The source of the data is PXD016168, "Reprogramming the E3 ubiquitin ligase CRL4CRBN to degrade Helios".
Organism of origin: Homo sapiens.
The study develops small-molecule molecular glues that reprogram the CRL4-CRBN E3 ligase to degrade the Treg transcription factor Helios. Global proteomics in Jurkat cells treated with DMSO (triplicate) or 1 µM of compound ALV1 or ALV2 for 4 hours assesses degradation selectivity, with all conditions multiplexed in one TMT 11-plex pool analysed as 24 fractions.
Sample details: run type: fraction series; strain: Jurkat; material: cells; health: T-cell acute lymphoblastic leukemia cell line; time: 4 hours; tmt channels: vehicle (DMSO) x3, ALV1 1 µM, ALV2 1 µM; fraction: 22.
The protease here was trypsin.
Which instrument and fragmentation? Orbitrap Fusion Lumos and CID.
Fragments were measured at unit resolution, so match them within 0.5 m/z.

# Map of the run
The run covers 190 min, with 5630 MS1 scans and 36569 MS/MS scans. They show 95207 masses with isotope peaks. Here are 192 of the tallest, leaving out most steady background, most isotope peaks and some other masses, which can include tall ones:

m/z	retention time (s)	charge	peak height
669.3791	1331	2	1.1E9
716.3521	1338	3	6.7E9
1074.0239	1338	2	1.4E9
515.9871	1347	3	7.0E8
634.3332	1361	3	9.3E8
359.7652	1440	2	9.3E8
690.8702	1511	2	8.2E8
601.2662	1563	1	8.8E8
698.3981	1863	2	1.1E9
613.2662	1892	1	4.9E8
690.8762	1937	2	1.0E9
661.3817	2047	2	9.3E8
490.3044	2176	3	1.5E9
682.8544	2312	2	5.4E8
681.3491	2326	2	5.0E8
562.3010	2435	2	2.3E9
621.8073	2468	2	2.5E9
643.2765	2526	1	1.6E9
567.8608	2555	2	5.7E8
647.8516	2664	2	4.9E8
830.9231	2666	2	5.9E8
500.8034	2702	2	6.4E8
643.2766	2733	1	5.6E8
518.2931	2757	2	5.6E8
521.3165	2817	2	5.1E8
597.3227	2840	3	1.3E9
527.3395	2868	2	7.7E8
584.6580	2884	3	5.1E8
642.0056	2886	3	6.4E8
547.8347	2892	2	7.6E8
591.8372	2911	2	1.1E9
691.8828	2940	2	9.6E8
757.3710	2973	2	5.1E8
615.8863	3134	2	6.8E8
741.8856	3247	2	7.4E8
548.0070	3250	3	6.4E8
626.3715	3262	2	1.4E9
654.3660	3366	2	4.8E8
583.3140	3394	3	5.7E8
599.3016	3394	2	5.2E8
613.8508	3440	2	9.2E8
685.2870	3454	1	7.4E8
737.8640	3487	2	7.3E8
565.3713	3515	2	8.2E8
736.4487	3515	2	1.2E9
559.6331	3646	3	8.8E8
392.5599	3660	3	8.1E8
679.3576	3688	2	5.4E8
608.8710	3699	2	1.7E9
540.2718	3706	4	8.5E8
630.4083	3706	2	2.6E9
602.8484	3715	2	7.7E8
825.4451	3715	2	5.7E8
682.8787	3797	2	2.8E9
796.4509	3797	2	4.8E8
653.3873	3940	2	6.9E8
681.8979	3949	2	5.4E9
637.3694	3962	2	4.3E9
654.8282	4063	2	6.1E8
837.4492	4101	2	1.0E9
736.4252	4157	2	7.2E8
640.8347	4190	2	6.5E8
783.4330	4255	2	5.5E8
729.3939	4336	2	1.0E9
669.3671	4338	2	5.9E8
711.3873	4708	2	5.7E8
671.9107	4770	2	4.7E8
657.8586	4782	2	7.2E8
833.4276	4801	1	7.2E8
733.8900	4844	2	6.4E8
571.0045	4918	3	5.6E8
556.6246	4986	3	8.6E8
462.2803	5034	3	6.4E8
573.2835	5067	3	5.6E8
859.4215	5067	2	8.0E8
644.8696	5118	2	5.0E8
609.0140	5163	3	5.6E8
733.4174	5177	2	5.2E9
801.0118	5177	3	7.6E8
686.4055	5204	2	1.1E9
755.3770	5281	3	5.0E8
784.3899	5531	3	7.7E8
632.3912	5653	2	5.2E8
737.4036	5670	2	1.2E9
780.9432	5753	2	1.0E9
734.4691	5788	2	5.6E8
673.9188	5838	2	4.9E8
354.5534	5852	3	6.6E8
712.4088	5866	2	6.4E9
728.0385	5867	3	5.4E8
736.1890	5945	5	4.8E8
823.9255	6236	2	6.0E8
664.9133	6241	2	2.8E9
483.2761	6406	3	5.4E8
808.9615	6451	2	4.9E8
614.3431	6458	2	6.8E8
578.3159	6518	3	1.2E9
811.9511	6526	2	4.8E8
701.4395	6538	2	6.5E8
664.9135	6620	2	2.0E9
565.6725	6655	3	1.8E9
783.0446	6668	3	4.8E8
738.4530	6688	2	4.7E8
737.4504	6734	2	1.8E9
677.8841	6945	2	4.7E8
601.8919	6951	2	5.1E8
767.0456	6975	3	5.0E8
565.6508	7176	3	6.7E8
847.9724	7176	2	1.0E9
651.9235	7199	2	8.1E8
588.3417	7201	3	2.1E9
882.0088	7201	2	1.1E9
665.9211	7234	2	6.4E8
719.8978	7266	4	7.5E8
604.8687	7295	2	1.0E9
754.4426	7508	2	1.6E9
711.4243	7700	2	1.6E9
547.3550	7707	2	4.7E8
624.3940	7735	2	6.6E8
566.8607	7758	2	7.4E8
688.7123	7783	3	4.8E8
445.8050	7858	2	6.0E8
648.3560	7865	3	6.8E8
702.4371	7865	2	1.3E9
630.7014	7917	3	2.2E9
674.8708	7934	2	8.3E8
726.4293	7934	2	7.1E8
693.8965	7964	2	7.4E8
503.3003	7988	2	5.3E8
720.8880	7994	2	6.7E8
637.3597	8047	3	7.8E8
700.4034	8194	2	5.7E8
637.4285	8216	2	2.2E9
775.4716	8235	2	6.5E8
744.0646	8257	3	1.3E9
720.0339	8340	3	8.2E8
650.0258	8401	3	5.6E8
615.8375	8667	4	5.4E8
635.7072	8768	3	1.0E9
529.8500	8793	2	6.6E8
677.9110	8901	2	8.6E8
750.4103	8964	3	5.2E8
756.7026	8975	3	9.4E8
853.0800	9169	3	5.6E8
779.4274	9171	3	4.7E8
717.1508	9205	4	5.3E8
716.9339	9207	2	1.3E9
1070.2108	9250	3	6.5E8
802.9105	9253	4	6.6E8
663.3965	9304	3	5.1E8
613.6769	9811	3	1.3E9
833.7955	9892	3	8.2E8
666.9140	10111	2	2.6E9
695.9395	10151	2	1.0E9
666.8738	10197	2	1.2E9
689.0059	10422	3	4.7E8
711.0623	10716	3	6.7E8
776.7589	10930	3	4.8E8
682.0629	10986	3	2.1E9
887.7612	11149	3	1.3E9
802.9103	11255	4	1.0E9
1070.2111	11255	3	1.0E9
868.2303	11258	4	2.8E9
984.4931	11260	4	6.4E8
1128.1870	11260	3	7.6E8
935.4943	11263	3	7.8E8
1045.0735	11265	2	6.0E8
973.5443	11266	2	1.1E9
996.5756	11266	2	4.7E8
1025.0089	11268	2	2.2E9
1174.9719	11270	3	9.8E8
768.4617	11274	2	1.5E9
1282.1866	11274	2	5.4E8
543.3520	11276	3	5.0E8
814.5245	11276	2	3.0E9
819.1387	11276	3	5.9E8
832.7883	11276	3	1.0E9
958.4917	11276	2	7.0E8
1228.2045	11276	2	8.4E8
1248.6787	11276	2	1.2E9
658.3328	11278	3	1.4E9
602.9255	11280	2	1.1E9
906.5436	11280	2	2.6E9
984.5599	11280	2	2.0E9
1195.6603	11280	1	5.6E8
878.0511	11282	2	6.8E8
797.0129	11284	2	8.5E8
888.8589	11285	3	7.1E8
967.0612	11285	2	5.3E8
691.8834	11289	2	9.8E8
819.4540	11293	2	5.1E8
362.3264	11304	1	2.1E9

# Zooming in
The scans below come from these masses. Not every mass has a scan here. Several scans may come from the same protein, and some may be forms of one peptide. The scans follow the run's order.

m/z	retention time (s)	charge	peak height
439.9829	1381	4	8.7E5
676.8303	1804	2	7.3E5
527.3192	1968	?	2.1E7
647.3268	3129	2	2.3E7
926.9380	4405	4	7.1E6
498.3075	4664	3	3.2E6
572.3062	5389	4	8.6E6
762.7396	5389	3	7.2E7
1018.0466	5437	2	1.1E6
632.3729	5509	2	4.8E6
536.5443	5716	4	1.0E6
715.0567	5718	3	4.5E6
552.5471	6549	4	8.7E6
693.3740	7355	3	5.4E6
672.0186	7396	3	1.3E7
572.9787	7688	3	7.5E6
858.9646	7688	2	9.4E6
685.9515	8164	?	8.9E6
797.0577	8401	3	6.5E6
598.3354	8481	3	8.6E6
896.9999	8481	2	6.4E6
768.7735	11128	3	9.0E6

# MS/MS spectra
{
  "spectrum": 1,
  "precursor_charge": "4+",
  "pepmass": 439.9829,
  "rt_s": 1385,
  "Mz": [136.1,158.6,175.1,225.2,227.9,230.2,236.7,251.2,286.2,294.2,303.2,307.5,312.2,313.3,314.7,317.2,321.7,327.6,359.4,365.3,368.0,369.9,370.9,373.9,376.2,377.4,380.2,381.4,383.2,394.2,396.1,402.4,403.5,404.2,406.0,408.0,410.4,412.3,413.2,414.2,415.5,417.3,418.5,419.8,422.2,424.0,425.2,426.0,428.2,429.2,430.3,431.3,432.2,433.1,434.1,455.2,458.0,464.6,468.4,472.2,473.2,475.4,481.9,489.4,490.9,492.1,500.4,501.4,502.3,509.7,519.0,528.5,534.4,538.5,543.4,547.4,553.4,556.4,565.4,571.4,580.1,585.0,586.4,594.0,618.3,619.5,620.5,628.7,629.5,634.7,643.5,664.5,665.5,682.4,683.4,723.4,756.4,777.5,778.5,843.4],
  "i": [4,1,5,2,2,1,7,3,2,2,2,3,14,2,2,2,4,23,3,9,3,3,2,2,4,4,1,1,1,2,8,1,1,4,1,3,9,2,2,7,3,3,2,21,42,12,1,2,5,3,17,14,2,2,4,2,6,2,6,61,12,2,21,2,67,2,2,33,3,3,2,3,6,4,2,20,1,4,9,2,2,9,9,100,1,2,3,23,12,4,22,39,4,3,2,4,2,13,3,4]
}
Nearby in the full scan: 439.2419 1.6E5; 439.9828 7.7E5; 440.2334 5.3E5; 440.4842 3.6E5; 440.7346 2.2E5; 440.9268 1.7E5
Top hit: (tmt)-SLAYIHSQGVC(cam)HR (0.99)
From: Glycogen synthase kinase-3 alpha (GSK3A, P49840)
Assignments: [(594.0, "b9 2+"), (490.9, "y8 2+"), (472.2, "y3"), (422.2, "y7 2+"), (664.5, "b4 or y11 2+"), (501.4, "b3 or b7 2+"), (628.7, "y10 2+"), (327.6, "y8 3+"), (643.5, "b10 2+"), (419.8, "y10 3+"), (481.9, "y8-H2O 2+"), (547.4, "y9 2+"), (430.3, "b2"), (312.2, "y2"), (777.5, "b5"), (473.2, "y3 M+1"), (365.3, "y9 3+"), (565.4, "b8 2+"), (585.0, "b9-H2O 2+"), (458.0, "b6 2+"), (175.1, "y1"), (843.4, "y7"), (136.1, "imm Y"), (723.4, "b11 2+"), (778.5, "b5 M+1"), (571.4, "y4"), (756.4, "y6"), (412.3, "b2-H2O")]

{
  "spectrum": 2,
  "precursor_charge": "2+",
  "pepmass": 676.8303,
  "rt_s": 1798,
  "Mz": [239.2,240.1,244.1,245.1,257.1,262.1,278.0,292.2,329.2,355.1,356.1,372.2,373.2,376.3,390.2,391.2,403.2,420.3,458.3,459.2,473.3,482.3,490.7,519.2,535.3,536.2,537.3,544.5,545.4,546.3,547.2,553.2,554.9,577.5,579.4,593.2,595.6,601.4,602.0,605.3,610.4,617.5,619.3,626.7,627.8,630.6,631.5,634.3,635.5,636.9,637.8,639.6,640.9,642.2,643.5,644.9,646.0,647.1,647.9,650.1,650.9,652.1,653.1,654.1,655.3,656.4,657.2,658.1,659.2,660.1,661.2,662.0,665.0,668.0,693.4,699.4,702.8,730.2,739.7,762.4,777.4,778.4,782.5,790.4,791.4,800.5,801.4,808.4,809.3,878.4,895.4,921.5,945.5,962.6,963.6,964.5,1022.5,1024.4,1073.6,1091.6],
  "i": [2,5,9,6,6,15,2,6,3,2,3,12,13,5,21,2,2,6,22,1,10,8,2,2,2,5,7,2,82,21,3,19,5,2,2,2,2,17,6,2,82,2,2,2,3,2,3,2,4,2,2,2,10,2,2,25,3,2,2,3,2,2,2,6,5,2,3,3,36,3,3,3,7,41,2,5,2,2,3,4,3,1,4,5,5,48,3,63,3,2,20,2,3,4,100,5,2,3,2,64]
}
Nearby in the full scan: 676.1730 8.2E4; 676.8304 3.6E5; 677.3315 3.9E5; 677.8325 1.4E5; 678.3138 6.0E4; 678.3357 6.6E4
Top hit: (tmt)-VESPGTYQQD (0.99)
From: AH receptor-interacting protein (AIP, O00170)
Assignments: [(963.6, "b7"), (545.4, "b3"), (1091.6, "b8"), (808.4, "y7"), (800.5, "b6"), (668.0, "parent-H2O 2+"), (458.3, "b2"), (546.3, "b3 M+1"), (390.2, "y3"), (895.4, "y8"), (553.2, "y4"), (262.1, "y2"), (373.2, "y3-NH3"), (372.2, "y3-H2O"), (244.1, "y2-H2O"), (699.4, "b5"), (790.4, "y7-H2O"), (536.2, "y4-NH3"), (964.5, "b7 M+1"), (782.5, "b6-H2O"), (809.3, "y7 M+1"), (945.5, "b7-H2O"), (329.2, "b1"), (801.4, "b6 M+1"), (1024.4, "y9"), (1073.6, "b8-H2O"), (693.4, "y6-H2O"), (391.2, "y3 M+1"), (459.2, "b2 M+1")]

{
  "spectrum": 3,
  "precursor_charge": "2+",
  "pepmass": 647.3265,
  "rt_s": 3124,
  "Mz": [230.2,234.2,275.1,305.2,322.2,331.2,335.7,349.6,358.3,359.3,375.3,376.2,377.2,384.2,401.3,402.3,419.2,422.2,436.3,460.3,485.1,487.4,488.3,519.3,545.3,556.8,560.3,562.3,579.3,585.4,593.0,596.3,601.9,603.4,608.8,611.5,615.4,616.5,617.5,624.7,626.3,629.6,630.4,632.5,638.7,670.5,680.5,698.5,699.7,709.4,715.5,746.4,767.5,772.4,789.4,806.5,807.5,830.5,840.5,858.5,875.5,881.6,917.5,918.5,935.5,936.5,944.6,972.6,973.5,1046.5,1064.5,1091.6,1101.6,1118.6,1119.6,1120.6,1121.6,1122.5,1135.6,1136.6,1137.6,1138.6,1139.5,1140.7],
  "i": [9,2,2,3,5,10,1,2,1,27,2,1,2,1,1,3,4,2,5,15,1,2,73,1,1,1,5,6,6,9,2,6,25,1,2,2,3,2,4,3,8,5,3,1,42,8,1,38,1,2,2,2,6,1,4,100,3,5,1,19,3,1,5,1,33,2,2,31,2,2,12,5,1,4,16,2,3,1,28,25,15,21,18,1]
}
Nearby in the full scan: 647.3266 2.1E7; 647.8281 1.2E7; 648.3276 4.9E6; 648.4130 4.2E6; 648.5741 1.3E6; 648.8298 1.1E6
Top hit: (tmt)-EEPLC(cam)NFR (0.99)
From: Gem-associated protein 5 (GEMIN5, Q8TEQ6)
Assignments: [(806.5, "y6"), (488.3, "b2"), (638.7, "parent-H2O 2+"), (698.5, "b4"), (935.5, "y7"), (972.6, "b6"), (359.3, "b1"), (858.5, "b5"), (1119.6, "b7"), (460.3, "a2"), (331.2, "a1"), (585.4, "b3"), (670.5, "a4"), (596.3, "y4"), (579.3, "y4-NH3"), (830.5, "a5"), (1091.6, "a7"), (436.3, "y3"), (917.5, "y7-H2O"), (322.2, "y2"), (419.2, "y3-NH3"), (789.4, "y6-NH3"), (305.2, "y2-NH3"), (807.5, "y6 M+1"), (944.6, "a6"), (936.5, "y7 M+1"), (973.5, "b6 M+1"), (1120.6, "b7 M+1"), (699.7, "b4 M+1")]

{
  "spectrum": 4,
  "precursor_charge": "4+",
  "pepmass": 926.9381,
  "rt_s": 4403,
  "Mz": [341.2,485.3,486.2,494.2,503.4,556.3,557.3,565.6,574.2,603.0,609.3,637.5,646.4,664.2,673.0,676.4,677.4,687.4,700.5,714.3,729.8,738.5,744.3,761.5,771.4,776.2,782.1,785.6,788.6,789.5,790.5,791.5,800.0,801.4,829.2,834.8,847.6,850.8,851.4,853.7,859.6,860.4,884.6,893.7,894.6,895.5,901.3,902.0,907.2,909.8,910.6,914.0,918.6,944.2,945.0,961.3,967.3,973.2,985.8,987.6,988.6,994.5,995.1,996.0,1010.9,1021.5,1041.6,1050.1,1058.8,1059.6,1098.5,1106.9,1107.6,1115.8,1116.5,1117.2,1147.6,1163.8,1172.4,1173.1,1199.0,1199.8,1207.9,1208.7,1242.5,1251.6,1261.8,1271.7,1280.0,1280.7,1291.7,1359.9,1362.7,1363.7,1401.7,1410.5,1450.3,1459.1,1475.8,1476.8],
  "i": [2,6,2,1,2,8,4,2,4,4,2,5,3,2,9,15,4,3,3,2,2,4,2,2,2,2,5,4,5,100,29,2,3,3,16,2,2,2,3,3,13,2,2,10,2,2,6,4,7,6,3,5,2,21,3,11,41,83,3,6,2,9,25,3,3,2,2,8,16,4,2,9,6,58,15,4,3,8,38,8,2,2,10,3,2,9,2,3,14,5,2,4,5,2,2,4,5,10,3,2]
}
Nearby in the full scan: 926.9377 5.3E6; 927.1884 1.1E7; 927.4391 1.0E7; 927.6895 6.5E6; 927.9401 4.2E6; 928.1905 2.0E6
Top hit: (tmt)-SETEIPTC(cam)GSALNQTTESSQSFVAVHHSEEGR (0.99)
From: E3 ubiquitin-protein ligase Praja-2 (PJA2, O43164)
Assignments: [(789.5, "b5"), (973.2, "y27 3+"), (1115.8, "y20 2+ or b29 3+"), (1172.4, "y21 2+"), (790.5, "b5 M+1"), (944.2, "y17 2+"), (1058.8, "y19 2+"), (829.2, "y15 2+"), (676.4, "b4"), (1280.0, "y24 2+"), (859.6, "b14 2+"), (1207.9, "y22 2+"), (1459.1, "y27 2+"), (893.7, "y16 2+"), (1106.9, "y20-H2O 2+ or y20-NH3 2+"), (994.5, "y18 2+"), (1251.6, "y23 2+"), (987.6, "b7"), (1362.7, "b11"), (677.4, "b4 M+1"), (851.4, "y7"), (1147.6, "b8"), (1475.8, "b12"), (1291.7, "b10"), (1363.7, "b11 M+1"), (714.3, "y6"), (771.4, "b5-H2O"), (1021.5, "y9"), (988.6, "b7 M+1"), (1476.8, "b12 M+1")]

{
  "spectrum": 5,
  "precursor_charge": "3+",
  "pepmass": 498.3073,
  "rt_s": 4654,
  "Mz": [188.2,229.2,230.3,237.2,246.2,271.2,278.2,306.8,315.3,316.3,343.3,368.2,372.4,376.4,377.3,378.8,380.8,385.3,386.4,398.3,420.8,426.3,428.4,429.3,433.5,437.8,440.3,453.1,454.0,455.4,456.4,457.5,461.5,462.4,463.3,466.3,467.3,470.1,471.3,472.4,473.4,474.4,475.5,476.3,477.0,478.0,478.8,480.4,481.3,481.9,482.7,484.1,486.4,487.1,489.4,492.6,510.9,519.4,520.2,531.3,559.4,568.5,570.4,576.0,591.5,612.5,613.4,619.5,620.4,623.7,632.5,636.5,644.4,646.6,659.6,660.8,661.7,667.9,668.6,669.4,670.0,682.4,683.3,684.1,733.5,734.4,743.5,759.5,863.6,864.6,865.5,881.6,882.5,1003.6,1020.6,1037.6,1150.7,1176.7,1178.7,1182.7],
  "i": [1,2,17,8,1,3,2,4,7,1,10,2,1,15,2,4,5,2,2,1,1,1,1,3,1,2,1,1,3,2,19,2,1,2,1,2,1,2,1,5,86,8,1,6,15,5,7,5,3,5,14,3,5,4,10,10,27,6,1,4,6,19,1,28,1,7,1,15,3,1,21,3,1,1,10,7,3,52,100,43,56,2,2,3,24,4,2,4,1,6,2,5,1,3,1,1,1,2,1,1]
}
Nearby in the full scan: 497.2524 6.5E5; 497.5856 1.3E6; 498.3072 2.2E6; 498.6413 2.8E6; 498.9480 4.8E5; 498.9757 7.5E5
Top hit: (tmt)-ILYNMRPK(tmt) (0.99)
From: Inositol 1,4,5-trisphosphate-gated calcium channel ITPR1 (ITPR1, Q14643)
Assignments: [(473.4, "y2"), (576.0, "y7 2+"), (510.9, "b6 2+"), (733.5, "b4"), (456.4, "b2"), (619.5, "b3"), (376.4, "y1"), (492.6, "parent-H2O 3+"), (343.3, "b1"), (237.2, "y2 2+"), (474.4, "y2 M+1"), (612.5, "y3-NH3"), (559.4, "b7 2+"), (864.6, "b5"), (519.4, "y6 2+"), (380.8, "y4 2+"), (734.4, "b4 M+1"), (620.4, "b3 M+1"), (1003.6, "b6-NH3"), (437.8, "y5 2+"), (457.5, "b2 M+1"), (865.5, "b5 M+1"), (743.5, "y4-NH3"), (377.3, "y1 M+1"), (613.4, "y3-NH3 M+1")]

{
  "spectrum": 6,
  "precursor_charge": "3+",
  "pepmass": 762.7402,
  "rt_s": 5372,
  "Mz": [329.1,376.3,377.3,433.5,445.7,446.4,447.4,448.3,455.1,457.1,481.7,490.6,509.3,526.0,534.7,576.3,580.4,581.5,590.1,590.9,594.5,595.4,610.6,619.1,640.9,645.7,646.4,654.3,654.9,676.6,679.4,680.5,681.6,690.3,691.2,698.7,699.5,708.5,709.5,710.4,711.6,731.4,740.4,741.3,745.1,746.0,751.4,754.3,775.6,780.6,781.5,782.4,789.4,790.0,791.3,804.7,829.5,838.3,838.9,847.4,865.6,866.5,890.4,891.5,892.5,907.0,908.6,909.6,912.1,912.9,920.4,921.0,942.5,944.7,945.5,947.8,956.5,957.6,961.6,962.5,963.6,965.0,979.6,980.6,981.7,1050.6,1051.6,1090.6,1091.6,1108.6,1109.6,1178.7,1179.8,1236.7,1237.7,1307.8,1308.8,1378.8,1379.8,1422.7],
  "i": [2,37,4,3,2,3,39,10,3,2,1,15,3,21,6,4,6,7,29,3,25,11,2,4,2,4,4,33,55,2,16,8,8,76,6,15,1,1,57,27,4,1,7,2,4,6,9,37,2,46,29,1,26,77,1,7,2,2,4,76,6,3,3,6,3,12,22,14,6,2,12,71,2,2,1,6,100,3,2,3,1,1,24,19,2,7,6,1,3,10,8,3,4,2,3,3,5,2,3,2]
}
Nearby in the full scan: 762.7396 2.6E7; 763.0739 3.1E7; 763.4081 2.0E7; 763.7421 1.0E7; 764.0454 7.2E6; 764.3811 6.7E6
Top hit: (tmt)-AHAAVWNAQEAQADFAK(tmt) (0.99)
From: AH receptor-interacting protein (AIP, O00170)
Assignments: [(690.3, "b11 2+"), (847.4, "b14 2+"), (709.5, "y4"), (780.6, "y5"), (447.4, "y2"), (376.3, "y1"), (754.3, "b12 2+"), (654.3, "y10 2+ or b10 2+"), (781.5, "y5 M+1"), (590.1, "b9 2+"), (710.4, "y4 M+1"), (789.4, "b13 2+"), (594.5, "y3"), (979.6, "y7 or b7"), (908.6, "y6"), (526.0, "b8 2+"), (679.4, "b5"), (490.6, "b7 2+ or y7 2+"), (909.6, "y6 M+1"), (920.4, "b15 2+"), (595.4, "y3 M+1"), (448.3, "y2 M+1"), (1108.6, "y8"), (680.5, "b5 M+1"), (1109.6, "y8 M+1"), (1050.6, "b8"), (865.6, "b6"), (891.5, "y6-NH3"), (580.4, "b4"), (377.3, "y1 M+1"), (711.6, "y11 2+"), (619.1, "y9 2+"), (866.5, "b6 M+1"), (1178.7, "b9"), (433.5, "b6 2+"), (1091.6, "y8-NH3"), (892.5, "y6-NH3 M+1"), (509.3, "b3"), (1236.7, "y9"), (1378.8, "b11")]

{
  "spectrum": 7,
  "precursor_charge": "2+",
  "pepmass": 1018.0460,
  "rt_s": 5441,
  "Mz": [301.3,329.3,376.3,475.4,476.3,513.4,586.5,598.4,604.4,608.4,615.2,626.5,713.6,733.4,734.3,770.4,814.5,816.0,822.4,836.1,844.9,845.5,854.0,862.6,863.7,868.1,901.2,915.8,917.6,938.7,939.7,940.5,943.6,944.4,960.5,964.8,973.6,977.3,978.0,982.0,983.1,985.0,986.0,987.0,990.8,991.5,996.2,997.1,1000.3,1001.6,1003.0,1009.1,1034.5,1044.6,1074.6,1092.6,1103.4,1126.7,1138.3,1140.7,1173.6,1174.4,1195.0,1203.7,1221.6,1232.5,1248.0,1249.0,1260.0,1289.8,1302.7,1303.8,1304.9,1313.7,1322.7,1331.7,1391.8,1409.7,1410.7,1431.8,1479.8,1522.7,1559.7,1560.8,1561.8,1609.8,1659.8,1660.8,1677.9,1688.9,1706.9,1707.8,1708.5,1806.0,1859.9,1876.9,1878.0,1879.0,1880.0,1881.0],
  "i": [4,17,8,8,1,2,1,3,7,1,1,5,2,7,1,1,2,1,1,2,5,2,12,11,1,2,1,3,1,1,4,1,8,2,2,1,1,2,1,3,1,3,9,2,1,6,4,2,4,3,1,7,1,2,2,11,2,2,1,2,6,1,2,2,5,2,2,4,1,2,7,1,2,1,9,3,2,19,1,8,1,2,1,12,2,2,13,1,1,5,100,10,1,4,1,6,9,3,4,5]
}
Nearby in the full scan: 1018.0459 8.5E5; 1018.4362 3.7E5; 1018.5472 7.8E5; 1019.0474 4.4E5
Top hit: (tmt)-VPSISTETEEEEVK(tmt) (0.99)
From: RNA-binding protein 27 (RBM27, Q9P2N5)
Assignments: [(1706.9, "y13"), (1409.7, "y10"), (329.3, "b1"), (1659.8, "b13"), (854.0, "y13 2+"), (1560.8, "b12"), (862.6, "y5"), (1092.6, "y7"), (1707.8, "y13 M+1"), (1322.7, "y9"), (475.4, "y2"), (943.6, "b7"), (1431.8, "b11"), (376.3, "y1"), (604.4, "y3"), (733.4, "y4"), (1302.7, "b10"), (1009.1, "parent-H2O 2+"), (1173.6, "b9"), (991.5, "y6"), (626.5, "b4"), (1688.9, "y13-H2O"), (1221.6, "y8"), (301.3, "a1"), (598.4, "a4"), (713.6, "b5"), (1522.7, "y11"), (1391.8, "y10-H2O"), (1561.8, "b12 M+1"), (845.5, "y5-NH3"), (1203.7, "y8-H2O"), (734.3, "y4 M+1"), (1410.7, "y10 M+1"), (1303.8, "b10 M+1"), (1660.8, "b13 M+1"), (476.3, "y2 M+1"), (863.7, "y5 M+1")]

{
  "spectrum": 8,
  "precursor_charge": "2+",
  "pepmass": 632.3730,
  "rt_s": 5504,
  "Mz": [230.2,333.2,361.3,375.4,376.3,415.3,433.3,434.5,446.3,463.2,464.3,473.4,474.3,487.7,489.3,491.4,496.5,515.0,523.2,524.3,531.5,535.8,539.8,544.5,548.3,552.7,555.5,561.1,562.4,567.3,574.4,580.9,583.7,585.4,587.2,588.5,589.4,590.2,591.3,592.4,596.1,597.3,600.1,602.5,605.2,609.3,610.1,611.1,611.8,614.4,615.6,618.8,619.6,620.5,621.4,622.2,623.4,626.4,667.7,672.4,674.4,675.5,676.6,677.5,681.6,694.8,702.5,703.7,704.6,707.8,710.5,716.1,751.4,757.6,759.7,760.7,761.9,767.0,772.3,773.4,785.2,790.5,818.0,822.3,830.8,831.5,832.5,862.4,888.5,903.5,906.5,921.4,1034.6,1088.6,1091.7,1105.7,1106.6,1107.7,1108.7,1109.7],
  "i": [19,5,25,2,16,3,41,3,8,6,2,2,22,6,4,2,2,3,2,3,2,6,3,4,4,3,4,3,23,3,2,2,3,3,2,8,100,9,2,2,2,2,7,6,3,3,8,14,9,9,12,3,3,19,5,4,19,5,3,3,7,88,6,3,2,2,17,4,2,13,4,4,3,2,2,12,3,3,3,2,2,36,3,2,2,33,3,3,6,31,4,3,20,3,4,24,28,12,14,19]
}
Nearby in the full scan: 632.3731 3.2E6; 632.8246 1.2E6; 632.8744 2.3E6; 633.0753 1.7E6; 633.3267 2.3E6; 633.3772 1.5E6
Top hit: (tmt)-MIDIEGK(tmt) (0.99)
From: Gem-associated protein 5 (GEMIN5, Q8TEQ6)
Assignments: [(589.4, "b3"), (675.5, "y4"), (433.3, "y2"), (790.5, "y5"), (831.5, "b5"), (903.5, "y6"), (361.3, "b1"), (562.4, "y3"), (474.3, "b2"), (623.4, "parent-H2O 2+"), (702.5, "b4"), (376.3, "y1"), (590.2, "b3 M+1"), (446.3, "a2"), (888.5, "b6"), (676.6, "y4 M+1"), (333.2, "a1"), (703.7, "b4 M+1"), (415.3, "y2-H2O"), (832.5, "b5 M+1")]

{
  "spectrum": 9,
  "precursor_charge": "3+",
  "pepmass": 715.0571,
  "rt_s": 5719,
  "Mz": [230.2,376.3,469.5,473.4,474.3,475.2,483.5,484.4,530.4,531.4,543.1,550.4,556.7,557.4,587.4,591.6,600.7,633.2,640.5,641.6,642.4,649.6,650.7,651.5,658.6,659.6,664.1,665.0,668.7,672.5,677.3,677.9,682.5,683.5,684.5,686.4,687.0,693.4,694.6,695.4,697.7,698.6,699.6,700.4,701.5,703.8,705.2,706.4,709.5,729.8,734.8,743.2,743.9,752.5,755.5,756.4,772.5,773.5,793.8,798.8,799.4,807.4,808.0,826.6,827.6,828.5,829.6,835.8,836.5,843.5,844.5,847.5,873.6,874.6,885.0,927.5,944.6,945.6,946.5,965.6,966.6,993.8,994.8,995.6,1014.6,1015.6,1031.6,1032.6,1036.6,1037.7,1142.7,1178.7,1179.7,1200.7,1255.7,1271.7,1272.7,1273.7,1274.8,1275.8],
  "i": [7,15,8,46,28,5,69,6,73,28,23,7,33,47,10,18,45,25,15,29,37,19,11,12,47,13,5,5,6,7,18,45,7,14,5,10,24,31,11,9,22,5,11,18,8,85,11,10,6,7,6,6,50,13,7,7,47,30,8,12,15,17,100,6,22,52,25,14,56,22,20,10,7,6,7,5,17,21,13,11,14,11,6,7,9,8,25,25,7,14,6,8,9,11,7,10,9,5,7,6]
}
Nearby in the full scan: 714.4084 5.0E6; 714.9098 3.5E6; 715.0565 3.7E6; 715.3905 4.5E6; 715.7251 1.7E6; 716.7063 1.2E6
Top hit: (tmt)-EDLLQHFSTANQGPK(tmt) (0.99)
From: RNA-binding protein 27 (RBM27, Q9P2N5)
Assignments: [(530.4, "y3"), (483.5, "b6 2+"), (828.5, "b5"), (658.6, "y10 2+"), (772.5, "y5"), (473.4, "y2"), (600.7, "b8 2+"), (773.5, "y5 M+1"), (531.4, "y3 M+1"), (829.6, "b5 M+1"), (1031.6, "y8"), (843.5, "y6"), (649.6, "y10-H2O 2+"), (700.4, "b4"), (591.6, "b8-H2O 2+"), (944.6, "y7"), (807.4, "b12 2+"), (376.3, "y1"), (835.8, "y13 2+ or b13 2+"), (965.6, "b6"), (587.4, "b3"), (686.4, "b10 2+"), (1014.6, "y8-NH3"), (701.5, "b4 M+1"), (1178.7, "y9"), (755.5, "y5-NH3"), (672.5, "a4"), (682.5, "b4-H2O"), (927.5, "y7-NH3")]

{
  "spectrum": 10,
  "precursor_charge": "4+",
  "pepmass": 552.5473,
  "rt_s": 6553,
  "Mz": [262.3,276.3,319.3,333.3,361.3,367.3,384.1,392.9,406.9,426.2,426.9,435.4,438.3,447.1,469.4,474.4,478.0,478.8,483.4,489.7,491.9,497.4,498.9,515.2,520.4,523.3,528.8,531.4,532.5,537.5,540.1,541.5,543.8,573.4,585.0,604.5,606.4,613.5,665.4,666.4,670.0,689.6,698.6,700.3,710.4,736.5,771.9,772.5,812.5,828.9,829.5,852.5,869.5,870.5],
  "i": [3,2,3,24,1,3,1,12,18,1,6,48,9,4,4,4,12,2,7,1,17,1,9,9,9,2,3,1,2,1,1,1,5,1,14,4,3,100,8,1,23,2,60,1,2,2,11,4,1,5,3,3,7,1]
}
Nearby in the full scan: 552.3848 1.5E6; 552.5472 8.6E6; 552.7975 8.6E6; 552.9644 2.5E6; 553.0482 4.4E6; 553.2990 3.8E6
Top hit: (tmt)-HALNFGIGGDGTQHVLWR (0.99)
From: Platelet-activating factor acetylhydrolase IB subunit alpha1 (PAFAH1B3, Q15102)
Assignments: [(613.5, "y11 2+"), (698.6, "y13 2+"), (435.4, "b6 2+"), (333.3, "b4 2+"), (670.0, "y12 2+"), (406.9, "b5 2+"), (491.9, "b7 2+"), (585.0, "y10 2+"), (771.9, "y14 2+"), (498.9, "y8 2+"), (438.3, "b2"), (520.4, "b8 2+"), (515.2, "y14 3+"), (665.4, "b4"), (869.5, "b6"), (828.9, "y15 2+"), (474.4, "y3"), (852.5, "b6-NH3"), (367.3, "b1"), (606.4, "b10 2+"), (276.3, "b3 2+"), (523.3, "a3"), (870.5, "b6 M+1"), (666.4, "b4 M+1")]

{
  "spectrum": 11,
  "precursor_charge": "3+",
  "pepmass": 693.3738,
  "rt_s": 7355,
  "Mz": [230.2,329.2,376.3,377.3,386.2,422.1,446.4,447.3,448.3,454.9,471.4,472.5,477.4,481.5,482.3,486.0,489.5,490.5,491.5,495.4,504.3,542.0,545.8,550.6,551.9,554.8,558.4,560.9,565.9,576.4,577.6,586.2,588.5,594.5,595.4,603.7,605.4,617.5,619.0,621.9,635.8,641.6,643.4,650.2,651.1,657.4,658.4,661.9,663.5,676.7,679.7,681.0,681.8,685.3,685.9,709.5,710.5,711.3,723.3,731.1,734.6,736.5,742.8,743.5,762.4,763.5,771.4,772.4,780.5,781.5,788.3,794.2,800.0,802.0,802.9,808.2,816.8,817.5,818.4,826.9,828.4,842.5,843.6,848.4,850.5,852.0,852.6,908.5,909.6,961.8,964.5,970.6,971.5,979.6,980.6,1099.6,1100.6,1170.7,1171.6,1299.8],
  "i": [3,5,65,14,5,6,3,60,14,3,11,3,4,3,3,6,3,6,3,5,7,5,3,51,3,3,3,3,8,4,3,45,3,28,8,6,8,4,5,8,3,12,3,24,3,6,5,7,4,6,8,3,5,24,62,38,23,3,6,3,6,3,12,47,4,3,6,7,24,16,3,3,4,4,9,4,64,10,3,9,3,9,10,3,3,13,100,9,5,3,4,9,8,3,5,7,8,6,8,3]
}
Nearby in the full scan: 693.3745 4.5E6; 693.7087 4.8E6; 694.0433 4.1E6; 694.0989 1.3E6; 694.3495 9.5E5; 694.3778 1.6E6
Relative to scan 6, this peptide measures about 208.10 Da lighter. The peaks in common include that scan's y1, y2, y3, y4, y5, y6 and y9 2+. Shifted by that mass: that scan's b5 to 471.4 (b3 here), b6 to 657.4 (b4 here), b8 to 842.5 (b6 here), b9 to 970.6 (b7 here), b11 to 1170.7 (b9 here).
Top hit: (tmt)-AAVWNAQEAQADFAK(tmt) (0.99)
From: AH receptor-interacting protein (AIP, O00170)
Assignments: [(376.3, "y1"), (816.8, "b13 2+"), (447.3, "y2"), (550.6, "b8 2+"), (586.2, "b9 2+"), (709.5, "y4"), (594.5, "y3"), (685.3, "b11 2+"), (650.2, "b10 2+"), (780.5, "y5"), (710.5, "y4 M+1"), (448.3, "y2 M+1"), (377.3, "y1 M+1"), (852.0, "b14 2+"), (742.8, "b12 2+"), (471.4, "b3"), (970.6, "b7"), (908.5, "y6"), (842.5, "b6"), (595.4, "y3 M+1"), (1099.6, "b8"), (657.4, "b4"), (771.4, "b5"), (1170.7, "b9"), (490.5, "y7 2+"), (909.6, "y6 M+1"), (619.0, "y9 2+"), (576.4, "y3-H2O"), (979.6, "y7"), (472.5, "b3 M+1")]

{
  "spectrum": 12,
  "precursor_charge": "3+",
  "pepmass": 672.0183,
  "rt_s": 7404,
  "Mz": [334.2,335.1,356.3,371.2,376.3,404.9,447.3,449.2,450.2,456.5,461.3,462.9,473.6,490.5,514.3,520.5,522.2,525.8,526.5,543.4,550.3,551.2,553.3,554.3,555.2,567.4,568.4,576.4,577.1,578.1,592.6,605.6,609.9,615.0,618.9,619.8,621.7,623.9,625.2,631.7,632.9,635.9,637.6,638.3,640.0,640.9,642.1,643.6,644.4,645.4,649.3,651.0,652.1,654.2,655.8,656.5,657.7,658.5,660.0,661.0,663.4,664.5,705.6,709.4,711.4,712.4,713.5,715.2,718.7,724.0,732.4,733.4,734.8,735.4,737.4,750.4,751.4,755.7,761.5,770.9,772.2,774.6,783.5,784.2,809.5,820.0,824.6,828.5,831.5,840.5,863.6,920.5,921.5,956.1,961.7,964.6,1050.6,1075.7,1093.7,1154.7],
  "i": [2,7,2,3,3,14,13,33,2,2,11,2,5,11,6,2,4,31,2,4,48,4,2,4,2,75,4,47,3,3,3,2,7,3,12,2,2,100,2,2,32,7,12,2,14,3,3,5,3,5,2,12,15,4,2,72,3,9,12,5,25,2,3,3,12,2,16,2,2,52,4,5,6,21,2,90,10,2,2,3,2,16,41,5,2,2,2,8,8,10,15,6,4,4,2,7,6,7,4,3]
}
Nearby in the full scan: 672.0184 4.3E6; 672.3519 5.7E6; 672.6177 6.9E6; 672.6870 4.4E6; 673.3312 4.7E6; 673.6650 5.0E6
Top hit: (tmt)-HVMNPLETLSITNC(cam)R (0.99)
From: Melanoma antigen preferentially expressed in tumors (PRAME, P78395)
Assignments: [(623.9, "b9-H2O 2+"), (750.4, "y6"), (567.4, "b8-H2O 2+"), (724.0, "b11-H2O 2+"), (550.3, "y4"), (576.4, "b8 2+"), (783.5, "b12 2+"), (449.2, "y3"), (632.9, "b9 2+"), (525.8, "b7 2+"), (663.4, "y5"), (774.6, "b12-H2O 2+"), (652.1, "y11 2+"), (863.6, "y7"), (404.9, "b5 2+"), (711.4, "b4"), (461.3, "b6 2+"), (840.5, "b13 2+"), (751.4, "y6 M+1"), (964.6, "y8"), (335.1, "y2"), (920.5, "b14 2+"), (1050.6, "b7"), (551.2, "y4 M+1"), (709.4, "y12 2+"), (712.4, "b4 M+1"), (450.2, "y3 M+1"), (664.5, "y5 M+1")]

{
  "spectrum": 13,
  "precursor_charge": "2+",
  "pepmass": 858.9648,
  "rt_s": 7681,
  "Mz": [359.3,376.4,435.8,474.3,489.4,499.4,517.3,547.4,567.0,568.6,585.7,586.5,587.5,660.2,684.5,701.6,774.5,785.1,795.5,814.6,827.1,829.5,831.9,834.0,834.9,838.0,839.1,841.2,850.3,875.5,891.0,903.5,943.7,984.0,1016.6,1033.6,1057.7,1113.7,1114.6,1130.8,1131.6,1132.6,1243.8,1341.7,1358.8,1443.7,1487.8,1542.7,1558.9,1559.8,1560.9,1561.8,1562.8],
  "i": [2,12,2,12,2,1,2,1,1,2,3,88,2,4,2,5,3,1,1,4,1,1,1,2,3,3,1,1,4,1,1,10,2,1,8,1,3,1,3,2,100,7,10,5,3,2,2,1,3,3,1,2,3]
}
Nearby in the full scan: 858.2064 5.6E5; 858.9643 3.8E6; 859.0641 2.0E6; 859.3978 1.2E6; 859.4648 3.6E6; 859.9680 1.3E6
Top hit: (tmt)-EDWNEIDPIK(tmt) (0.99)
From: Polypeptide N-acetylgalactosaminyltransferase 2 (GALNT2, Q10471)
Assignments: [(1131.6, "b7"), (586.5, "y3"), (376.4, "y1"), (474.3, "b2"), (903.5, "b5"), (1243.8, "y8"), (1016.6, "b6"), (1132.6, "b7 M+1"), (1341.7, "b9"), (701.6, "y4"), (814.6, "y5"), (1057.7, "y7"), (774.5, "b4"), (1114.6, "b7-NH3"), (1358.8, "y9"), (684.5, "y4-NH3"), (587.5, "y3 M+1"), (489.4, "y2")]

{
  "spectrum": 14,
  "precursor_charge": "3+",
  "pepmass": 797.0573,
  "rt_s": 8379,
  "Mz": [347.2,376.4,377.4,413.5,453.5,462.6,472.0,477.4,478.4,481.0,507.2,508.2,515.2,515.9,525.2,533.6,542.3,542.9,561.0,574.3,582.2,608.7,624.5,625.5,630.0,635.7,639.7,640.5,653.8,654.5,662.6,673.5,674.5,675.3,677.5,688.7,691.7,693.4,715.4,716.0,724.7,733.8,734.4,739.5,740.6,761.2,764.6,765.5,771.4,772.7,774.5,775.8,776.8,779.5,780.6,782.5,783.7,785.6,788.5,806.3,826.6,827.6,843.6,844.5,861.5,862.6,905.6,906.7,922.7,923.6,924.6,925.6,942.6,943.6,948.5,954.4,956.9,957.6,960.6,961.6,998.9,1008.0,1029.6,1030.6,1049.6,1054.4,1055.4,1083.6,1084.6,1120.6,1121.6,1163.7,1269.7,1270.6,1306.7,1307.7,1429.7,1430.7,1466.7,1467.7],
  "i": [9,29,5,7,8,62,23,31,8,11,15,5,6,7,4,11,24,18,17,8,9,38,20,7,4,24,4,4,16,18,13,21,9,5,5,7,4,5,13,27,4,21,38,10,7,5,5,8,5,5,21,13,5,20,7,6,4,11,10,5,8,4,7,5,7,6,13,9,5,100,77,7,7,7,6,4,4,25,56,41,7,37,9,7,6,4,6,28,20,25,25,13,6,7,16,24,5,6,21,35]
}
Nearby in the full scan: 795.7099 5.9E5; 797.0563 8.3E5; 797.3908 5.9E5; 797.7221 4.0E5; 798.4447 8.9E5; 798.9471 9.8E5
Top hit: (tmt)-SQEVTSVC(cam)WC(cam)PSDFTK(tmt) (0.99)
From: Denticleless protein homolog (DTL, Q9NZJ0)
Assignments: [(923.6, "y6"), (462.6, "y6 2+"), (960.6, "b7"), (961.6, "b7 M+1"), (477.4, "y2"), (376.4, "y1"), (1083.6, "y7"), (1120.6, "b8"), (542.3, "y7 2+"), (635.7, "y8 2+"), (1466.7, "b10"), (673.5, "b4"), (774.5, "b5"), (733.8, "b10 2+"), (1084.6, "y7 M+1"), (624.5, "y3"), (561.0, "b8 2+"), (653.8, "b9 2+"), (1306.7, "b9"), (905.6, "y6-H2O"), (715.4, "y9 2+"), (481.0, "b7 2+"), (739.5, "y4"), (906.7, "y6-H2O M+1"), (674.5, "b4 M+1"), (478.4, "y2 M+1"), (574.3, "b3"), (826.6, "y5"), (942.6, "b7-H2O"), (861.5, "b6"), (625.5, "y3 M+1"), (843.6, "b6-H2O"), (782.5, "b11 2+"), (1269.7, "y8"), (377.4, "y1 M+1"), (1429.7, "y9"), (827.6, "y5 M+1")]

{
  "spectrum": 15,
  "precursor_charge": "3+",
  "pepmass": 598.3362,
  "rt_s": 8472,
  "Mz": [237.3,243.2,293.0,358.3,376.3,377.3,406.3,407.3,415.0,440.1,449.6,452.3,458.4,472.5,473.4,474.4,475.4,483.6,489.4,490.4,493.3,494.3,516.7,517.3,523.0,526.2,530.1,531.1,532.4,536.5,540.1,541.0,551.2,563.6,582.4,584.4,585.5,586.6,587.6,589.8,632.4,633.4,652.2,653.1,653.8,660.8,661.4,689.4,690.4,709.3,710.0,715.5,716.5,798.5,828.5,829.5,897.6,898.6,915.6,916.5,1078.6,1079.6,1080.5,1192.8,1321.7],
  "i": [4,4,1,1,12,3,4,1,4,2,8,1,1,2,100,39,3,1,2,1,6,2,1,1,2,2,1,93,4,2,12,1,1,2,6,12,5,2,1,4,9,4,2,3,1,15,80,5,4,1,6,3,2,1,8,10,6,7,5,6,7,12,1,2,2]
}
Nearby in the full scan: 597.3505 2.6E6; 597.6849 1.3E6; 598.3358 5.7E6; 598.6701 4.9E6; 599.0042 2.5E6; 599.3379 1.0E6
Top hit: (tmt)-C(cam)ELPVSYLEPK(tmt) (0.99)
From: Sideroflexin-2 (SFXN2, Q96NB2)
Assignments: [(473.4, "y2"), (531.1, "b7-H2O 2+"), (474.4, "y2 M+1"), (660.8, "b9 2+"), (376.3, "y1"), (540.1, "b7 2+"), (584.4, "y3-H2O"), (632.4, "b3"), (828.5, "b5"), (1078.6, "b7"), (897.6, "b6-H2O"), (915.6, "b6"), (237.3, "y2 2+"), (633.4, "b3 M+1"), (715.5, "y4"), (377.3, "y1 M+1"), (716.5, "y4 M+1")]

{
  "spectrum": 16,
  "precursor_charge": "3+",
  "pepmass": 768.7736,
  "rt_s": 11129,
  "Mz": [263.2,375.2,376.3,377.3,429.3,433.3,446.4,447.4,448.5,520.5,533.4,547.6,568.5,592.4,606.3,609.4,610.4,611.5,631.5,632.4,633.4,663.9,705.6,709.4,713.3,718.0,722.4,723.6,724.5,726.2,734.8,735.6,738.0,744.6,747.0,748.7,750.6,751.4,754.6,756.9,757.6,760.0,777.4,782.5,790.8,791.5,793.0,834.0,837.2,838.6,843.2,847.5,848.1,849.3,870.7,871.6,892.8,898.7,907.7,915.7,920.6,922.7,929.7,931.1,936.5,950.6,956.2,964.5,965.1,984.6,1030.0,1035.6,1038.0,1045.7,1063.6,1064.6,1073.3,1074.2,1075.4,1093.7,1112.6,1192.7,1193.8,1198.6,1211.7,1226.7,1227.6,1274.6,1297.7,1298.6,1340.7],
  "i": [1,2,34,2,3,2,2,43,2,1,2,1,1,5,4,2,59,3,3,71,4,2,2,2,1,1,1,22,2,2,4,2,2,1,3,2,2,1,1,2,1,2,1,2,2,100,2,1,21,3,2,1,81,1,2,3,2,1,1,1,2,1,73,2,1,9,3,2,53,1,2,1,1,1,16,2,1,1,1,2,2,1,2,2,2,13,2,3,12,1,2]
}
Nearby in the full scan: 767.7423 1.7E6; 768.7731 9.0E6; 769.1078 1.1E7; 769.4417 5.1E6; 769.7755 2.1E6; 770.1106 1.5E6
Top hit: (tmt)-M(ox)GVVPPGTQVEQLLYAK(tmt) (0.99)
From: Sideroflexin-2 (SFXN2, Q96NB2)
Assignments: [(791.5, "b13 2+"), (848.1, "b14 2+"), (929.7, "b15 2+"), (632.4, "b4"), (610.4, "y3"), (447.4, "y2"), (376.3, "y1"), (723.6, "y4"), (837.2, "y13 2+"), (592.4, "y3-H2O"), (633.4, "b4 M+1"), (606.3, "b10 2+"), (611.5, "y3 M+1"), (429.3, "y2-H2O"), (377.3, "b1"), (1093.7, "y7"), (724.5, "y4 M+1"), (726.2, "b12-H2O 2+"), (1340.7, "b11"), (448.5, "y2 M+1")]

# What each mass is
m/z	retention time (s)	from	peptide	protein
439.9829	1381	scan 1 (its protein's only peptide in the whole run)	(tmt)-SLAYIHSQGVC(cam)HR	GSK3A (rests on one peptide)
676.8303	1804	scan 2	(tmt)-VESPGTYQQD	AIP
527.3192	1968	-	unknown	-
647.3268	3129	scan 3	(tmt)-EEPLC(cam)NFR	GEMIN5
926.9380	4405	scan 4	(tmt)-SETEIPTC(cam)GSALNQTTESSQSFVAVHHSEEGR	PJA2
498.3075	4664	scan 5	(tmt)-ILYNMRPK(tmt)	ITPR1
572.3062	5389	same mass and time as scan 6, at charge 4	(tmt)-AHAAVWNAQEAQADFAK(tmt)	AIP
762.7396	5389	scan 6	(tmt)-AHAAVWNAQEAQADFAK(tmt)	AIP
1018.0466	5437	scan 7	(tmt)-VPSISTETEEEEVK(tmt)	RBM27
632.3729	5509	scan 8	(tmt)-MIDIEGK(tmt)	GEMIN5
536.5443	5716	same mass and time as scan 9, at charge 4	(tmt)-EDLLQHFSTANQGPK(tmt)	RBM27
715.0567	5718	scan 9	(tmt)-EDLLQHFSTANQGPK(tmt)	RBM27
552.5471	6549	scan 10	(tmt)-HALNFGIGGDGTQHVLWR	PAFAH1B3
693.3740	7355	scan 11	(tmt)-AAVWNAQEAQADFAK(tmt)	AIP
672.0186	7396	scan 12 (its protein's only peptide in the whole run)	(tmt)-HVMNPLETLSITNC(cam)R	PRAME (rests on one peptide)
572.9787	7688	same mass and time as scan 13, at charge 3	(tmt)-EDWNEIDPIK(tmt)	GALNT2
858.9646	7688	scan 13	(tmt)-EDWNEIDPIK(tmt)	GALNT2
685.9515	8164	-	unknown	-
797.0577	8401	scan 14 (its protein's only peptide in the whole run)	(tmt)-SQEVTSVC(cam)WC(cam)PSDFTK(tmt)	DTL (rests on one peptide)
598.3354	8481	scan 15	(tmt)-C(cam)ELPVSYLEPK(tmt)	SFXN2
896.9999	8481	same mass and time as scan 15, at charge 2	(tmt)-C(cam)ELPVSYLEPK(tmt)	SFXN2
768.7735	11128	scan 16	(tmt)-M(ox)GVVPPGTQVEQLLYAK(tmt)	SFXN2

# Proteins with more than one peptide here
- Scans 2, 6 and 11: 3 peptides of AH receptor-interacting protein (AIP, O00170). These scans cover residues 157-166 and 274-290 of its 330 residues.
- Scans 3 and 8: 2 peptides of Gem-associated protein 5 (GEMIN5, Q8TEQ6). These scans cover residues 672-679 and 905-911 of its 1508 residues.
- Scans 7 and 9: 2 peptides of RNA-binding protein 27 (RBM27, Q9P2N5). These scans cover residues 989-1003 and 1018-1031 of its 1060 residues.
- Scans 15 and 16: 2 peptides of Sideroflexin-2 (SFXN2, Q96NB2). These scans cover residues 55-71 and 290-300 of its 322 residues.